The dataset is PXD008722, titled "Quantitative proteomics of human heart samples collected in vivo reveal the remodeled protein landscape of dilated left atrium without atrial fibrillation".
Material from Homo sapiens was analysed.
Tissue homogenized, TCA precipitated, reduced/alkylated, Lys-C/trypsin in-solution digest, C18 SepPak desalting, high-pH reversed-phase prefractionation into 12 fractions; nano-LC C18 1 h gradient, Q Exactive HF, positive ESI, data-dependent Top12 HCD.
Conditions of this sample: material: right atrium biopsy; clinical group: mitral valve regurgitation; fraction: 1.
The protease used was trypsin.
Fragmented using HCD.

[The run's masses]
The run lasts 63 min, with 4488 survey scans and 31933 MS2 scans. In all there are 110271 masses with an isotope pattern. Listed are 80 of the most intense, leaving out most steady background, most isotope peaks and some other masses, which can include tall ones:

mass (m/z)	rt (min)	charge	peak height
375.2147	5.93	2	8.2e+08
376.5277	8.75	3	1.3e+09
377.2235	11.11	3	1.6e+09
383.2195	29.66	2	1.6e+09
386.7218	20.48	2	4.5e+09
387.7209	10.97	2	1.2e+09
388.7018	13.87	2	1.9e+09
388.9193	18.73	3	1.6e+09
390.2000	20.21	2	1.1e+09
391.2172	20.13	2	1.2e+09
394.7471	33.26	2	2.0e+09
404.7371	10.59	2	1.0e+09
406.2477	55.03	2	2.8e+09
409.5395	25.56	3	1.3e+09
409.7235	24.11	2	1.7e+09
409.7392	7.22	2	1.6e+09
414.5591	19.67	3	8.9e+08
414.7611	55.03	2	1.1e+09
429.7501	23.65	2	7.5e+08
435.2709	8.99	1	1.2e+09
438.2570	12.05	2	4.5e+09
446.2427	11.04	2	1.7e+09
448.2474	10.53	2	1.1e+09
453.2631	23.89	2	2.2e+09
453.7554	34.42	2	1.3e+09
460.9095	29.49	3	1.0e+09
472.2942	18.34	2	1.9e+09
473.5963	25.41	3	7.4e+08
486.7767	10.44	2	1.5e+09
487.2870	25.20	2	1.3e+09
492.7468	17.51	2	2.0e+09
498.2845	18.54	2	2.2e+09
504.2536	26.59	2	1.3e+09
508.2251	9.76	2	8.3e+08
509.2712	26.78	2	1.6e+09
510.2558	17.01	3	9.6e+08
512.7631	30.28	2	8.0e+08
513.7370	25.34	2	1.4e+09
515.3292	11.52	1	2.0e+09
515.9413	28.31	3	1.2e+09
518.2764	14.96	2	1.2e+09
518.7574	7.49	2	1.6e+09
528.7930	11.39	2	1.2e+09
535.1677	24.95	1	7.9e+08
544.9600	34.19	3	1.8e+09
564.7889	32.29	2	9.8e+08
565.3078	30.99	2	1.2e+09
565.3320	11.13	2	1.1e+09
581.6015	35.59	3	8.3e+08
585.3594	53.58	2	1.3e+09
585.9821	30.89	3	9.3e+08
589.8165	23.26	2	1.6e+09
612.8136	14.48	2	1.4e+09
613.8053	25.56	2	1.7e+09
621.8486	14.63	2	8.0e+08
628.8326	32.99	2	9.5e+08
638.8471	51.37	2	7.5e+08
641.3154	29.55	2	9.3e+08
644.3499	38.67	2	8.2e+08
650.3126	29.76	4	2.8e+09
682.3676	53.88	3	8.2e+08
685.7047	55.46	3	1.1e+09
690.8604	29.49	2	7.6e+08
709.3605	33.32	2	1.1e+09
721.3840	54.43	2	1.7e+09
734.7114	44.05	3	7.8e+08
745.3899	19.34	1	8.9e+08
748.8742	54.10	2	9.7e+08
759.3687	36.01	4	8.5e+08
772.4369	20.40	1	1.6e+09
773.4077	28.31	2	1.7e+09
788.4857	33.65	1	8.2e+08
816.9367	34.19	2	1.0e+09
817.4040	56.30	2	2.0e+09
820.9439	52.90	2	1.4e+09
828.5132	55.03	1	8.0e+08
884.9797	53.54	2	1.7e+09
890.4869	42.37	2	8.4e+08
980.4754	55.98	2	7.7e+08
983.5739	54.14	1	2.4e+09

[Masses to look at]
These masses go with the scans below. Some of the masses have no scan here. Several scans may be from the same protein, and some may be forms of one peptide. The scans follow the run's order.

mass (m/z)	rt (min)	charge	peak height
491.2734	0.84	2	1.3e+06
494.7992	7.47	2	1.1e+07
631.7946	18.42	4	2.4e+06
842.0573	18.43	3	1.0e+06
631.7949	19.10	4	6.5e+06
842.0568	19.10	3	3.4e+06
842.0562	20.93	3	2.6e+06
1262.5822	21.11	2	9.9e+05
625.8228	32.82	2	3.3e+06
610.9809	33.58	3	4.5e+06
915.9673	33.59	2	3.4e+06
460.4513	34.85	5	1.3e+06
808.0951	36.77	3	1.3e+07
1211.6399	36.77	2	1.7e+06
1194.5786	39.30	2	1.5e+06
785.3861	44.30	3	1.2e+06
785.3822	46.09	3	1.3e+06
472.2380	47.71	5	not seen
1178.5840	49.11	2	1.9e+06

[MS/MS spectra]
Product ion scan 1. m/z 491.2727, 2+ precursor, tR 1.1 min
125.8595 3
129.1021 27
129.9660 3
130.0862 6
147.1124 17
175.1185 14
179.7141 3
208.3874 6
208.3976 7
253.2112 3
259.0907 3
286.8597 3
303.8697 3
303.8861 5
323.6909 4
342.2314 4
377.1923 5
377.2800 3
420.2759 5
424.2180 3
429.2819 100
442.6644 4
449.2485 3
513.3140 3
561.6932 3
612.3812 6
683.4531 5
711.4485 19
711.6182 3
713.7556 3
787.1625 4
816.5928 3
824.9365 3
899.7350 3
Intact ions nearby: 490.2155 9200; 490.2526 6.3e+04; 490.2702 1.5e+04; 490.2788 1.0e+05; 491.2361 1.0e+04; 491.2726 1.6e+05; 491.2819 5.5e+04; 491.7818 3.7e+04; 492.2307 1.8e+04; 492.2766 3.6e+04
Sequences that fit: no reliable match

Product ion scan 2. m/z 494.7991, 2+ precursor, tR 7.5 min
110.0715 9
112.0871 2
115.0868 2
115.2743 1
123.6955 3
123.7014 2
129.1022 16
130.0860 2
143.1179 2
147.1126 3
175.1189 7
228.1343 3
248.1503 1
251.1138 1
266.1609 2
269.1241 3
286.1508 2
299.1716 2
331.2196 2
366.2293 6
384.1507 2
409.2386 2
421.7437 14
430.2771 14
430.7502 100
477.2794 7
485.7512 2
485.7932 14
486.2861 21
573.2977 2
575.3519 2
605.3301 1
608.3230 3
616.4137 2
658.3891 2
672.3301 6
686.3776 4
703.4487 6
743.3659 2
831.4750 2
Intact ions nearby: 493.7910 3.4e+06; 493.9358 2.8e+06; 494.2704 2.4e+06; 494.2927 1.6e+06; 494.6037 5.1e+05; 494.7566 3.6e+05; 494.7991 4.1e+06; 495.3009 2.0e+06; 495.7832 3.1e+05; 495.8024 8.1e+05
Sequences that fit: {"ERSSLLRK": 0.99}
Protein: Succinate-semialdehyde dehydrogenase, mitochondrial (ALDH5A1, P51649)
Fragment ions:
112.09: Imm-R-NH3
129.10: y1-H2O
130.09: y1-NH3
147.11: y1
269.12: b2-NH3
286.15: b2
421.74: b7(2+)
430.28: y7(2+)
485.79: parent-H2O(2+)
486.29: parent-NH3(2+)
573.30: b5
616.41: y5
658.39: a6
686.38: b6
703.45: y6

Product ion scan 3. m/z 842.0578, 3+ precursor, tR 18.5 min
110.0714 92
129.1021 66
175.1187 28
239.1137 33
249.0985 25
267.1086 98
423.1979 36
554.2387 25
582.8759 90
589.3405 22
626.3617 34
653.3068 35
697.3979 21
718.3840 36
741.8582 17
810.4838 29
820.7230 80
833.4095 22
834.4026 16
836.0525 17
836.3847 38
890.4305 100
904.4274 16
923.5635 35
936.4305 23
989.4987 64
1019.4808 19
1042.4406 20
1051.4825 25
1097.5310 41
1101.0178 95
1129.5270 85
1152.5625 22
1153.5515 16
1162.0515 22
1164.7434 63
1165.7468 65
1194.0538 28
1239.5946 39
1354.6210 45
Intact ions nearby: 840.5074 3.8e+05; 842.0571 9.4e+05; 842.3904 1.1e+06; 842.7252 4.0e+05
Sequences that fit: {"HQ[+0.9840]GVMVGM[+15.9949]GQKDSYVGDEAQSKR": 0.98}
Protein: Actin, alpha cardiac muscle 1 (ACTC1, P68032) (or a close relative)
Fragment ions:
110.07: Imm-H
175.12: y1
239.11: a2
249.10: b2-H2O
267.11: b2
423.20: b4
554.24: b5
589.34: y5
653.31: b6
718.38: y6
741.86: y13(2+)
820.72: parent-CH4SO(3+)
833.41: y7
834.40: y15(2+)
836.05: parent-H2O(3+)
836.38: parent-NH3(3+)
890.43: y8
904.43: y17-CH4SO(2+)
936.43: y17(2+)
989.50: y9
1019.48: y19-CH4SO(2+)
1042.44: b10
1051.48: y19(2+)
1097.53: y21-CH4SO(2+)
1101.02: y20(2+)
1129.53: y21(2+)
1152.56: y10
1162.05: y22-CH4SO(2+)
1194.05: y22(2+)
1239.59: y11
1354.62: y12

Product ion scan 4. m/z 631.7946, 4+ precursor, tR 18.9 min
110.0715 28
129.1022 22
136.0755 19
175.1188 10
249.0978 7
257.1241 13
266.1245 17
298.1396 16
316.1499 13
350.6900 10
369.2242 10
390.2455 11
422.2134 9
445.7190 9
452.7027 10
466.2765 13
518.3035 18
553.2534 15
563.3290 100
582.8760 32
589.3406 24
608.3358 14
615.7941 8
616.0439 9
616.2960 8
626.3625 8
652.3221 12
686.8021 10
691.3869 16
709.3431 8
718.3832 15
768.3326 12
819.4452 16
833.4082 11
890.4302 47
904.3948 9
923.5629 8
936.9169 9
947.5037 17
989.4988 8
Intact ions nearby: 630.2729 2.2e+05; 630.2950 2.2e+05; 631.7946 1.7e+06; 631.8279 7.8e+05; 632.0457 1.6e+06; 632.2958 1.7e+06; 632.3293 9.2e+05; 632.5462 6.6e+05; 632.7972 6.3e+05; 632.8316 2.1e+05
Same neutral mass as scan 3, in a different charge state and at about the same time. A modification may sit on another residue here, which would move the fragments between the two sites. Shared peaks include scan 3's y1, y5, y6, y7, y8 and y9.
Sequences that fit: {"HQGVMVGM[+15.9949]GQ[+0.9840]KDSYVGDEAQSKR": 0.90}
Protein: Actin, alpha cardiac muscle 1 (ACTC1, P68032) (or a close relative)
Fragment ions:
110.07: Imm-H
136.08: Imm-Y
175.12: y1
249.10: b2-NH3
266.12: b2
350.69: y6-H2O(2+)
390.25: y3
422.21: b4
445.72: y8(2+)
518.30: y4
553.25: b5
589.34: y5
615.79: parent-CH4SO(4+)
616.04: parent-CH4SO(4+)+i
616.30: parent-CH4SO(4+)+2i
652.32: b6
686.80: b13(2+)
709.34: b7
718.38: y6
768.33: b14(2+)
833.41: y7
890.43: y8
936.92: y17(2+)
989.50: y9

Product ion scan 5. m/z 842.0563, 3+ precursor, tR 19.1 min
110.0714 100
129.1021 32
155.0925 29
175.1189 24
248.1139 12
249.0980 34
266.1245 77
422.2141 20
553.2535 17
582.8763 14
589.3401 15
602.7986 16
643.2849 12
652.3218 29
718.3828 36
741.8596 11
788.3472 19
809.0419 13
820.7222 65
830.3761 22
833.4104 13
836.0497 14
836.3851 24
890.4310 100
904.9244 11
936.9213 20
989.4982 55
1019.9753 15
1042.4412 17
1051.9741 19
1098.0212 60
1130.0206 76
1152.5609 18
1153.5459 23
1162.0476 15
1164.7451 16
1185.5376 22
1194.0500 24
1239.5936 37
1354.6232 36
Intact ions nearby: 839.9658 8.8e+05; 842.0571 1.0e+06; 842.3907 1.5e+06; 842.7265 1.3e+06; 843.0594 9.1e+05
The same neutral mass as scan 4, at another charge and at about the same time. Shared peaks include that scan's b6, y1, y5, y6, y7, y8, y9 and y17(2+).
Sequences that fit: {"HQGVMVGM[+15.9949]GQ[+0.9840]KDSYVGDEAQSKR": 0.95}
Protein: Actin, alpha cardiac muscle 1 (ACTC1, P68032) (or a close relative)
Fragment ions:
110.07: Imm-H
175.12: y1
248.11: b2-H2O
249.10: b2-NH3
266.12: b2
422.21: b4
553.25: b5
589.34: y5
643.28: b12(2+)
652.32: b6
718.38: y6
741.86: y13(2+)
820.72: parent-CH4SO(3+)
833.41: y7
836.05: parent-H2O(3+)
836.39: parent-NH3(3+)
890.43: y8
904.92: y17-CH4SO(2+)
936.92: y17(2+)
989.50: y9
1019.98: y19-CH4SO(2+)
1042.44: b10
1051.97: y19(2+)
1098.02: y21-CH4SO(2+)
1130.02: y21(2+)
1152.56: y10
1162.05: y22-CH4SO(2+)
1185.54: y22-NH3(2+)
1194.05: y22(2+)
1239.59: y11
1354.62: y12

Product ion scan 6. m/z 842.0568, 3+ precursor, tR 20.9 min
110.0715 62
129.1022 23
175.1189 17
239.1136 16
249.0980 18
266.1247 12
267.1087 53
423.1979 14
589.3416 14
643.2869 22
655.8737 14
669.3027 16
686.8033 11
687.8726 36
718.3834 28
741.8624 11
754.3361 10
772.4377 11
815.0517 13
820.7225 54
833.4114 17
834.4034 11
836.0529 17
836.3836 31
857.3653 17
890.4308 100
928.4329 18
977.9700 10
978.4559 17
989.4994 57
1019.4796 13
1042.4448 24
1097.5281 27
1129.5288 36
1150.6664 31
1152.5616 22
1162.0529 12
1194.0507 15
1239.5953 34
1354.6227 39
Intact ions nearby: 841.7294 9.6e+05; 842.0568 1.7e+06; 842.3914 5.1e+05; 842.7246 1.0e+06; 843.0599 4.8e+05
Same neutral mass as scan 4, at another charge, but 2 min later. A modification may sit on another residue here, which would move the fragments between the two sites. Recurring here: scan 4's b13(2+), y1, y5, y6, y7, y8 and y9.
Sequences that fit: {"HQ[+0.9840]GVM[+15.9949]VGMGQKDSYVGDEAQSKR": 0.98}
Protein: Actin, alpha cardiac muscle 1 (ACTC1, P68032) (or a close relative)
Fragment ions:
110.07: Imm-H
175.12: y1
239.11: a2
249.10: b2-H2O
267.11: b2
423.20: b4
589.34: y5
643.29: b12(2+)
669.30: b6
686.80: b13(2+)
718.38: y6
741.86: y13(2+)
820.72: parent-CH4SO(3+)
833.41: y7
834.40: y15(2+)
836.05: parent-H2O(3+)
836.38: parent-NH3(3+)
857.37: b8
890.43: y8
928.43: y17(2+)
977.97: y18(2+)
989.50: y9
1042.44: b10
1097.53: y21-CH4SO(2+)
1129.53: y21(2+)
1152.56: y10
1162.05: y22-CH4SO(2+)
1194.05: y22(2+)
1239.60: y11
1354.62: y12

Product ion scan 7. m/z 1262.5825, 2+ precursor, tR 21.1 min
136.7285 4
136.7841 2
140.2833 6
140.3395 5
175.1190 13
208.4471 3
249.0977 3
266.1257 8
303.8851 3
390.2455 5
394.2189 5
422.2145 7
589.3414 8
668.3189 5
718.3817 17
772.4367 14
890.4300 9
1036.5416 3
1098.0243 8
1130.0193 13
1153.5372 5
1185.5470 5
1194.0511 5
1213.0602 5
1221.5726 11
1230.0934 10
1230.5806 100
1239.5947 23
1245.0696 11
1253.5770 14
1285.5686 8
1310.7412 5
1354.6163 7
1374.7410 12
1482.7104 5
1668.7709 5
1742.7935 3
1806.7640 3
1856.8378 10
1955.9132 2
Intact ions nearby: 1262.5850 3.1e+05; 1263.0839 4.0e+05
The same neutral mass as scan 3, at another charge, but 3 min later. A modification may sit on another residue here, which would move the fragments between the two sites. Shared peaks include that scan's y1, y5, y6, y8, y11, y12 and y22(2+).
Sequences that fit: {"HQGVM[+15.9949]VGMGQ[+0.9840]KDSYVGDEAQSKR": 0.95}
Protein: Actin, alpha cardiac muscle 1 (ACTC1, P68032) (or a close relative)
Fragment ions:
175.12: y1
249.10: b2-NH3
266.13: b2
390.25: y3
394.22: a4
422.21: b4
589.34: y5
668.32: b6
718.38: y6
890.43: y8
1098.02: y21-CH4SO(2+)
1130.02: y21(2+)
1185.55: y22-NH3(2+)
1194.05: y22(2+)
1221.57: y11-H2O
1230.58: parent-CH4SO(2+)
1239.59: y11
1253.58: parent-H2O(2+)
1285.57: b12
1354.62: y12
1482.71: y13
1668.77: y15
1806.76: b17
1856.84: y17
1955.91: y18

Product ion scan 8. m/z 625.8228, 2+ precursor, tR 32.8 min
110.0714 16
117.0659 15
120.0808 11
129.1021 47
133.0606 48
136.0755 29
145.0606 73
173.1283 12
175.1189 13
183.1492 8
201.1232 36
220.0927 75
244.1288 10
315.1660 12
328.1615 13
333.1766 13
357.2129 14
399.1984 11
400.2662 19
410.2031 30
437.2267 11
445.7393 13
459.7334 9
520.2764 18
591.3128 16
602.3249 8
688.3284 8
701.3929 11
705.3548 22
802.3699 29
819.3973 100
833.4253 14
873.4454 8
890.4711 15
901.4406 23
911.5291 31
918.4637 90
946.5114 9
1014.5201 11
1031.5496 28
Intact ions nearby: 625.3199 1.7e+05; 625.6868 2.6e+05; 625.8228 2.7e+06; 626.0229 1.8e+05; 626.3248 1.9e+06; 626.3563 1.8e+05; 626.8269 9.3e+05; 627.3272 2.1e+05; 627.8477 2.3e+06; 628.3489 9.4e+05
Sequences that fit: {"KDLYANNVLSGG": 0.99}
Protein: Actin, alpha cardiac muscle 1 (ACTC1, P68032) (or a close relative)
Fragment ions:
117.07: int. SG-CO
133.06: y2
136.08: Imm-Y
145.06: int. SG
173.13: int. LS-CO
201.12: int. LS
220.09: y3
244.13: b2
315.17: y4-H2O
328.16: int. NNV
333.18: y4
357.21: b3
399.20: int. ANNV
410.20: b7(2+)
459.73: b8(2+)
520.28: b4
591.31: b5
688.33: b6-NH3
705.35: b6
802.37: b7-NH3
819.40: b7
890.47: a8
901.44: b8-NH3
918.46: b8
1014.52: b9-NH3
1031.55: b9

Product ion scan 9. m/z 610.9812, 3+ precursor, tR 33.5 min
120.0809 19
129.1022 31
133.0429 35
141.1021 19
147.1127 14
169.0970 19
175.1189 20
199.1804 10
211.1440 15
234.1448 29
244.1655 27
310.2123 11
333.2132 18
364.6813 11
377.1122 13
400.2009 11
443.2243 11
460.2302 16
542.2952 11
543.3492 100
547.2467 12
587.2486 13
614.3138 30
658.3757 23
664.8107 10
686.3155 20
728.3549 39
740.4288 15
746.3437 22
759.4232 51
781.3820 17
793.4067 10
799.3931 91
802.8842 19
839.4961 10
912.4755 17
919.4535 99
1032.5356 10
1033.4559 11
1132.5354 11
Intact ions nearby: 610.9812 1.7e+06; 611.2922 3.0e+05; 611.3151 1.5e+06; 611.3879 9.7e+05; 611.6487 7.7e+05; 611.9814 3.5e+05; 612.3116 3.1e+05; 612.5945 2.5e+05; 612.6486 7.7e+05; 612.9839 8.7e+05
Sequences that fit: {"NAKEVGEAIC[+57.0215]TDPLVSK": 0.99}
Protein: Succinate-semialdehyde dehydrogenase, mitochondrial (ALDH5A1, P51649)
Fragment ions:
129.10: y1-H2O
133.04: Imm-C(cam)
147.11: y1
211.14: int. PL
234.14: y2
310.21: int. PLV
333.21: y3
364.68: b7(2+)
377.11: int. C[+57.0215]TD
400.20: b8(2+)
443.22: b4
460.23: y8(2+)
542.30: b5
543.35: y5
658.38: y6
728.35: b7
759.42: y7
781.38: b8-H2O
799.39: b8
912.48: b9
919.45: y8
1032.54: y9

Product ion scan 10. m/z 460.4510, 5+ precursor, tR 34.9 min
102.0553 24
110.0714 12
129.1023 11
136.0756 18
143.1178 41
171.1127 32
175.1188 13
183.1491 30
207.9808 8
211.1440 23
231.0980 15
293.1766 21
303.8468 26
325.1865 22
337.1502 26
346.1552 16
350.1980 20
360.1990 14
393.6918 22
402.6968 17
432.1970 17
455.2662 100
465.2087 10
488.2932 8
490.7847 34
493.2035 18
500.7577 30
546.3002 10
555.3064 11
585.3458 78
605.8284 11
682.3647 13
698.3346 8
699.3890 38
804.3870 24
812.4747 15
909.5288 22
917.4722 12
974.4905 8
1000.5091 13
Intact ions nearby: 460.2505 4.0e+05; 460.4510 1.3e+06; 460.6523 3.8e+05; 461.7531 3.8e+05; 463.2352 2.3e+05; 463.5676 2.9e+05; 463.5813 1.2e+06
Sequences that fit: {"VAPEEHPTLLTEAPLNPKANR as its M+1 isotope": 0.99}
Protein: Actin, alpha cardiac muscle 1 (ACTC1, P68032) (or a close relative)
Fragment ions:
102.06: Imm-E
110.07: Imm-H
143.12: a2
171.11: b2
175.12: y1
183.15: int. PL-CO
211.14: int. PL
231.10: int. TE
293.18: y5(2+)
303.85: y8(3+)
325.19: int. PLN
350.20: y6(2+)
360.20: y3
455.27: y8(2+)
465.21: int. EHPT
488.29: y4
490.78: y9(2+)
493.20: int. PEEH
546.30: y10-H2O(2+)
555.31: y10(2+)
585.35: y5
605.83: y11(2+)
682.36: y6-NH3
699.39: y6
812.47: y7
909.53: y8
974.49: b9

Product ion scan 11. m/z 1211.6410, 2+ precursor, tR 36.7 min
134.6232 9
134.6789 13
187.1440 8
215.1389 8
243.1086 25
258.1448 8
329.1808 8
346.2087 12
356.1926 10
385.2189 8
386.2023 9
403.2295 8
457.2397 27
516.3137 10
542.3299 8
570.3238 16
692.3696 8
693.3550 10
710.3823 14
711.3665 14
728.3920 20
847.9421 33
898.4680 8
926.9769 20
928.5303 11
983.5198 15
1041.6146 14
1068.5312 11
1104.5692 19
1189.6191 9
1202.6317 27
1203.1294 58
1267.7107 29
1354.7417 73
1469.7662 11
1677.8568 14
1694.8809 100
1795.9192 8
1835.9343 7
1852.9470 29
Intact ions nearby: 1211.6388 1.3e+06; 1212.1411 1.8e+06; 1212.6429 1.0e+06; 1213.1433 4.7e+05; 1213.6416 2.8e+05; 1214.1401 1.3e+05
Sequences that fit: {"TLNQLGTPQDSPELRQQLQQK": 0.99}
Protein: Syntaxin-7 (STX7, O15400)
Fragment ions:
187.14: a2
215.14: b2
243.11: int. NQ
258.14: y2-NH3
329.18: b3
356.19: int. LNQ
385.22: y3-H2O
386.20: y3-NH3
403.23: y3
457.24: b4
516.31: y4
542.33: a5
570.32: b5
710.38: b7-H2O
711.37: b7-NH3
728.39: b7
847.94: y14(2+)
898.47: y15(2+)
926.98: y16(2+)
928.53: y7
983.52: y17(2+)
1041.61: y8
1068.53: b10
1104.57: y19(2+)
1202.63: parent-H2O(2+)
1203.13: parent-NH3(2+)
1267.71: y10
1354.74: y11
1469.77: y12
1677.86: y14-NH3
1694.88: y14
1795.92: y15
1835.93: y16-NH3
1852.95: y16

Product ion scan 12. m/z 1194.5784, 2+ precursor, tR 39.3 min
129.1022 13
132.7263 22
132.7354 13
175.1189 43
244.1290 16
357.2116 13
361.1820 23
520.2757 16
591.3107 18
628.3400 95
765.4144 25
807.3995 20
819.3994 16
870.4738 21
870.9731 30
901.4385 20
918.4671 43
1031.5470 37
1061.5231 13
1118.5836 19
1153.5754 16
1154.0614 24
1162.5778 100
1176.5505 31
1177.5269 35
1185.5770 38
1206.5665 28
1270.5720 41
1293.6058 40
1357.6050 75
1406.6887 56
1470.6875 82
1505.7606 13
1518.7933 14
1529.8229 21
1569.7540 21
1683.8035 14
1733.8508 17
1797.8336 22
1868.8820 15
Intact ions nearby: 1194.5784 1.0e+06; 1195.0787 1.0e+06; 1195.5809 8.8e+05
Relative to scan 8, the neutral mass is about 1137.51 Da heavier. The peaks in common include scan 8's b2, b3, b4, b5, b7, b8 and b9. Moved by the same mass: that scan's y2 to 1270.57 (y12 here), y3 to 1357.61 (y13 here), y4 to 1470.69 (y14 here).
Sequences that fit: {"KDLYANNVLSGGTTM[+31.9898]YPGIADR": 0.90}
Protein: Actin, alpha cardiac muscle 1 (ACTC1, P68032) (or a close relative)
Fragment ions:
175.12: y1
244.13: b2
357.21: b3
361.18: y3
520.28: b4
591.31: b5
628.34: y6
819.40: b7
901.44: b8-NH3
918.47: b8
1031.55: b9
1118.58: b10
1185.58: parent-H2O(2+)
1270.57: y12
1357.61: y13
1470.69: y14
1569.75: y15
1683.80: y16
1797.83: y17
1868.88: y18

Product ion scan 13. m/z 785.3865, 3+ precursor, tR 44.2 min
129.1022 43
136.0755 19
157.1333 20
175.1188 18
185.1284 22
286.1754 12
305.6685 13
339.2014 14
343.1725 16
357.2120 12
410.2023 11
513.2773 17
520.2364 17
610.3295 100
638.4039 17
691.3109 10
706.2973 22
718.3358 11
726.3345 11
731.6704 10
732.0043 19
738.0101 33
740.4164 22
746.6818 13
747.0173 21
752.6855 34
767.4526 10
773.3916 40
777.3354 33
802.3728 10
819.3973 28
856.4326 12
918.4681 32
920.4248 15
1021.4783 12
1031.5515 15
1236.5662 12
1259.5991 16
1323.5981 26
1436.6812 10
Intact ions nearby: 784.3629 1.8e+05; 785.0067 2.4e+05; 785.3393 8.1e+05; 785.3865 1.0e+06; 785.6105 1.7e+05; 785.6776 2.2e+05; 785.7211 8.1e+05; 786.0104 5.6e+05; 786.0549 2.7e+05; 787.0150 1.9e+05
Against scan 12, this peptide measures about 34.00 Da lighter. Shared peaks include scan 12's b3, b7, b8, b9 and y1. Shifted by that mass: that scan's y12 to 1236.57, y13 to 1323.60, y14 to 1436.68.
Sequences that fit: {"KDLYANNVLSGGTTM[+15.9949]YPGIAD[-18.0106]R": 0.85}
Protein: Actin, alpha cardiac muscle 1 (ACTC1, P68032) (or a close relative)
Fragment ions:
136.08: Imm-Y
157.13: int. IA-CO
175.12: y1
185.13: int. IA
305.67: y6(2+)
339.20: b3-H2O
343.17: y3
357.21: b3
410.20: b7(2+)
513.28: y5
610.33: y6
773.39: y7
802.37: b7-NH3
819.40: b7
856.43: y8-CH4SO
918.47: b8
920.42: y8
1021.48: y9
1031.55: b9
1236.57: y12
1259.60: y13-CH4SO
1323.60: y13
1436.68: y14

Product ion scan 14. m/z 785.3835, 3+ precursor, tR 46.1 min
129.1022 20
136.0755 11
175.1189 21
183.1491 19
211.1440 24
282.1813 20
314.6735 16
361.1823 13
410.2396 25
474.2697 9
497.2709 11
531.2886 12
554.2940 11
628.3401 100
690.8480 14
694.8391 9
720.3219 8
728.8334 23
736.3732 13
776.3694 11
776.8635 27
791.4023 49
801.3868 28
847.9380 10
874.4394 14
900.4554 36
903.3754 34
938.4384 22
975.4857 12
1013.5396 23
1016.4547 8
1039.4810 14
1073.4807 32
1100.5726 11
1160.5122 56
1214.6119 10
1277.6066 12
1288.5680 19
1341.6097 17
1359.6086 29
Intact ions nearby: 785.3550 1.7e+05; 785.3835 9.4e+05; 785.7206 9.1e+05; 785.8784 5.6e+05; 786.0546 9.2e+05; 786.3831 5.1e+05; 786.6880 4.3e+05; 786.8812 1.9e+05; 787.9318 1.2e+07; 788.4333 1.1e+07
Against scan 12, this peptide measures about 34.01 Da lighter. Recurring here: that scan's y1, y3 and y6.
Sequences that fit: {"KD[-18.0106]LYANNVLSGGTTM[+15.9949]YPGIADR": 0.80}
Protein: Actin, alpha cardiac muscle 1 (ACTC1, P68032) (or a close relative), if the peptide is right
Fragment ions:
136.08: Imm-Y
175.12: y1
314.67: y6(2+)
361.18: y3
474.27: y4
531.29: y5
628.34: y6
791.40: y7
801.39: b7
874.44: y8-CH4SO
900.46: b8
938.44: y8
975.49: y9-CH4SO
1013.54: b9
1039.48: y9
1100.57: b10
1214.61: b12
1277.61: y13-CH4SO
1341.61: y13

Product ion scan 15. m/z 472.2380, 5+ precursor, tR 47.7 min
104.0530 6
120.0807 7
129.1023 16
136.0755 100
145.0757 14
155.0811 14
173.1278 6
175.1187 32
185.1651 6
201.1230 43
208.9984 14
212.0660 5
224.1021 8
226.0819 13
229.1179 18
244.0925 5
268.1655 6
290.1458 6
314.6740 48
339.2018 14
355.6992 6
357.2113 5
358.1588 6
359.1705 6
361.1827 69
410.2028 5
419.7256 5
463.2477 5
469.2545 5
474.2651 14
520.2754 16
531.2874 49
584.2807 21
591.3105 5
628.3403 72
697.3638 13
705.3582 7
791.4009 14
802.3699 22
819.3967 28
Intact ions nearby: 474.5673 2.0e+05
Sequences that fit: {"KDLYANNVLSGGTTMYPGIADR as its M+1 isotope": 0.99}
Protein: Actin, alpha cardiac muscle 1 (ACTC1, P68032) (or a close relative)
Fragment ions:
104.05: Imm-M
136.08: Imm-Y
155.08: int. PG
173.13: int. LS-CO
175.12: y1
201.12: int. LS
229.12: int. DL
268.17: int. PGI
290.15: y2
314.67: y6(2+)
339.20: b3-H2O
357.21: b3
361.18: y3
410.20: b7(2+)
474.27: y4
520.28: b4
531.29: y5
591.31: b5
628.34: y6
705.36: b6
791.40: y7
802.37: b7-NH3
819.40: b7

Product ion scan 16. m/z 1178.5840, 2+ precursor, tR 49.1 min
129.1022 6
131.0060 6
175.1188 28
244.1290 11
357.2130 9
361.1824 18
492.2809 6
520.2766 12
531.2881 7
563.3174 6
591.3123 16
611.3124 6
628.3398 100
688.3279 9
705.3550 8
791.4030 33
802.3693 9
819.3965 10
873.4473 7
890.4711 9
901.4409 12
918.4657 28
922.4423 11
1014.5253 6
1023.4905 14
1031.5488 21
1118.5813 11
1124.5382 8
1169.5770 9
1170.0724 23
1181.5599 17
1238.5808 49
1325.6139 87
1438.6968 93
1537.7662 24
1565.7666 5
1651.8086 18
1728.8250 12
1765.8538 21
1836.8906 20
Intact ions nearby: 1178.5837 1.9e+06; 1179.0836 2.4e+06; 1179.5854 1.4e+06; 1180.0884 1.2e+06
Relative to scan 12, this peptide measures about 31.99 Da lighter. Recurring here: that scan's b5, b7, b8, b9, b10, y1, y3 and y6. Moved by the same mass: that scan's y12 to 1238.58, y13 to 1325.61, y14 to 1438.70, y15 to 1537.77, y16 to 1651.81.
Sequences that fit: {"KDLYANNVLSGGTTMYPGIADR": 0.99}
Protein: Actin, alpha cardiac muscle 1 (ACTC1, P68032) (or a close relative)
Fragment ions:
175.12: y1
244.13: b2
357.21: b3
361.18: y3
492.28: a4
520.28: b4
531.29: y5
563.32: a5
591.31: b5
611.31: y6-NH3
628.34: y6
688.33: b6-NH3
705.36: b6
791.40: y7
802.37: b7-NH3
819.40: b7
890.47: a8
901.44: b8-NH3
918.47: b8
922.44: y8
1014.53: b9-NH3
1023.49: y9
1031.55: b9
1118.58: b10
1124.54: y10
1169.58: parent-H2O(2+)
1170.07: parent-NH3(2+)
1181.56: y11
1238.58: y12
1325.61: y13
1438.70: y14
1537.77: y15
1565.77: b15
1651.81: y16
1728.83: b16
1765.85: y17
1836.89: y18

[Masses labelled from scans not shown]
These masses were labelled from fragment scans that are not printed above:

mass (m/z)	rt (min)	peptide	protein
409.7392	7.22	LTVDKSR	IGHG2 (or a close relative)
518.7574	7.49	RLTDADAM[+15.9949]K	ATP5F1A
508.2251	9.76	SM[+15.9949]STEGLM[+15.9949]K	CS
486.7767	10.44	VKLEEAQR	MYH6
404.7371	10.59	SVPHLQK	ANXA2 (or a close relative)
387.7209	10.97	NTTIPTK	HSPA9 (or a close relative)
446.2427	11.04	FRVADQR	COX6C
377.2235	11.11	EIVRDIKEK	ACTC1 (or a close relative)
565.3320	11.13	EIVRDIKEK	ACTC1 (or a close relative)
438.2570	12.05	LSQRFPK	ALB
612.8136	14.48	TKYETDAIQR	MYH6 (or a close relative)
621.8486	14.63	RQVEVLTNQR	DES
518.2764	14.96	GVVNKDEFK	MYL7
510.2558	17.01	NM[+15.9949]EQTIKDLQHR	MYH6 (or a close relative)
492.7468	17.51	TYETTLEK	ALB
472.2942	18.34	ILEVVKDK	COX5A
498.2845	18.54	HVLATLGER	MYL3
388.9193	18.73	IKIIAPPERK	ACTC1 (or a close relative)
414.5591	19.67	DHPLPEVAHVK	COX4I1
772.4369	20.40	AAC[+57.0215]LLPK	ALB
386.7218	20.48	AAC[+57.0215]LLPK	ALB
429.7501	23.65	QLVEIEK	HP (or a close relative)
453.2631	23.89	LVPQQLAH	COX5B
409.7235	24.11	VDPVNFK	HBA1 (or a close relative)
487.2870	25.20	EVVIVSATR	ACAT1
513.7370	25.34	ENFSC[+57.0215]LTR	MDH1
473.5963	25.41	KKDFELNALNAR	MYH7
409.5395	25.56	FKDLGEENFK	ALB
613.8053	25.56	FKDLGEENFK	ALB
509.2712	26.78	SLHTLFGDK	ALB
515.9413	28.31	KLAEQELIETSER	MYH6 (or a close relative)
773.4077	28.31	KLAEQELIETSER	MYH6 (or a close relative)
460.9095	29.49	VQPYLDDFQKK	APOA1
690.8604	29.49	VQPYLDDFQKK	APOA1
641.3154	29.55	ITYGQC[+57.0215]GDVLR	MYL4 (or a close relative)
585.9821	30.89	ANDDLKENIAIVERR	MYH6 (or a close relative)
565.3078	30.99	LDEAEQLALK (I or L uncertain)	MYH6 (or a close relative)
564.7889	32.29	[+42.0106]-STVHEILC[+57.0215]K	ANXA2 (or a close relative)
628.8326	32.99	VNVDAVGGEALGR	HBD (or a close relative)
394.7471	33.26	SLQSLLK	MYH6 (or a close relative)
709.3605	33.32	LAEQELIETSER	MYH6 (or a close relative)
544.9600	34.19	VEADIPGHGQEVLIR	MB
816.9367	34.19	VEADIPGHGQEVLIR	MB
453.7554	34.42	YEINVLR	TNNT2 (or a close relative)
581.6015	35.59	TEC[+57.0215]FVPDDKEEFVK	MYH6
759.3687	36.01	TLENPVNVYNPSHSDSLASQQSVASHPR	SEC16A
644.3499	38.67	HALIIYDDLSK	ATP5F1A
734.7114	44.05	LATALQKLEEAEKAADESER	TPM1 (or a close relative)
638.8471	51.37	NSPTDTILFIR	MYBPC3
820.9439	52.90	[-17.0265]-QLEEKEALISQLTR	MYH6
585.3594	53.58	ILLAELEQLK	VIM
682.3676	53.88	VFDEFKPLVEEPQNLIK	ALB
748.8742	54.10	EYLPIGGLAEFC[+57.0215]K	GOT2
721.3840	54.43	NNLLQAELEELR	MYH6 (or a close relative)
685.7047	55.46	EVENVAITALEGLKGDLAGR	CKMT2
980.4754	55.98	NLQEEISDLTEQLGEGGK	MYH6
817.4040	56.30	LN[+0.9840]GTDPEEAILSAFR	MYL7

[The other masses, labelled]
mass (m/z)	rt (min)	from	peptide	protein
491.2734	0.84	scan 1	unassigned	-
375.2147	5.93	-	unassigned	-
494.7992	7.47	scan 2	ERSSLLRK	ALDH5A1
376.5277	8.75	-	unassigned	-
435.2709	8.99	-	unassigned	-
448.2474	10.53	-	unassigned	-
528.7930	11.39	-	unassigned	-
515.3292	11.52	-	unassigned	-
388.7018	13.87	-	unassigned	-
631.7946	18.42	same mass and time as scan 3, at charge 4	HQ[+0.9840]GVMVGM[+15.9949]GQKDSYVGDEAQSKR	ACTC1 (or a close relative)
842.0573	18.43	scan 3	HQ[+0.9840]GVMVGM[+15.9949]GQKDSYVGDEAQSKR	ACTC1 (or a close relative)
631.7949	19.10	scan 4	HQGVMVGM[+15.9949]GQ[+0.9840]KDSYVGDEAQSKR	ACTC1 (or a close relative)
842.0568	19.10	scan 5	HQGVMVGM[+15.9949]GQ[+0.9840]KDSYVGDEAQSKR	ACTC1 (or a close relative)
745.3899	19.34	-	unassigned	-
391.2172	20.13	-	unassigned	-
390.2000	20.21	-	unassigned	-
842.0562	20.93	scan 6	HQ[+0.9840]GVM[+15.9949]VGMGQKDSYVGDEAQSKR	ACTC1 (or a close relative)
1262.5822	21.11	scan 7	HQGVM[+15.9949]VGMGQ[+0.9840]KDSYVGDEAQSKR	ACTC1 (or a close relative)
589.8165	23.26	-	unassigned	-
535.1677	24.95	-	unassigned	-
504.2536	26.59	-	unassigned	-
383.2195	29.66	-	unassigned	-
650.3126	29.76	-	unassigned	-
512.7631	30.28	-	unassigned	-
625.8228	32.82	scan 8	KDLYANNVLSGG	ACTC1 (or a close relative)
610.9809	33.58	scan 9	NAKEVGEAIC[+57.0215]TDPLVSK	ALDH5A1
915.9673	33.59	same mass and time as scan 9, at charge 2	NAKEVGEAIC[+57.0215]TDPLVSK	ALDH5A1
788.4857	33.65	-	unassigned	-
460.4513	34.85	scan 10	VAPEEHPTLLTEAPLNPKANR as its M+1 isotope	ACTC1 (or a close relative)
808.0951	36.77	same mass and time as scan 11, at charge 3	TLNQLGTPQDSPELRQQLQQK	STX7
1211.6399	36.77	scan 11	TLNQLGTPQDSPELRQQLQQK	STX7
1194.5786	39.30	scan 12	KDLYANNVLSGGTTM[+31.9898]YPGIADR	ACTC1 (or a close relative)
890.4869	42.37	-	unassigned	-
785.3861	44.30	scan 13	KDLYANNVLSGGTTM[+15.9949]YPGIAD[-18.0106]R	ACTC1 (or a close relative)
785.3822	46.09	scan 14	KD[-18.0106]LYANNVLSGGTTM[+15.9949]YPGIADR (uncertain)	ACTC1 (or a close relative), if the peptide is right
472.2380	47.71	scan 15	KDLYANNVLSGGTTMYPGIADR as its M+1 isotope	ACTC1 (or a close relative)
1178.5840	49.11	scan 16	KDLYANNVLSGGTTMYPGIADR	ACTC1 (or a close relative)
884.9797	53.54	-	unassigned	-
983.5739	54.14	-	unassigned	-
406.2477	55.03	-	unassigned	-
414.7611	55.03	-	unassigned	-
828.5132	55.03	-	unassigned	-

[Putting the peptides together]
- Scans 2 and 9: 2 peptides of Succinate-semialdehyde dehydrogenase, mitochondrial (ALDH5A1, P51649). These scans cover residues 119-126 and 263-279 of its 535 residues.
- Scans 3, 4, 5, 6, 7, 8, 10, 12, 13, 15 and 16: 4 peptides of Actin, alpha cardiac muscle 1 (ACTC1, P68032). These scans cover residues 42-64, 98-118 and 293-314 of its 377 residues. Each could also come from a close relative. Scan 14 may belong here too.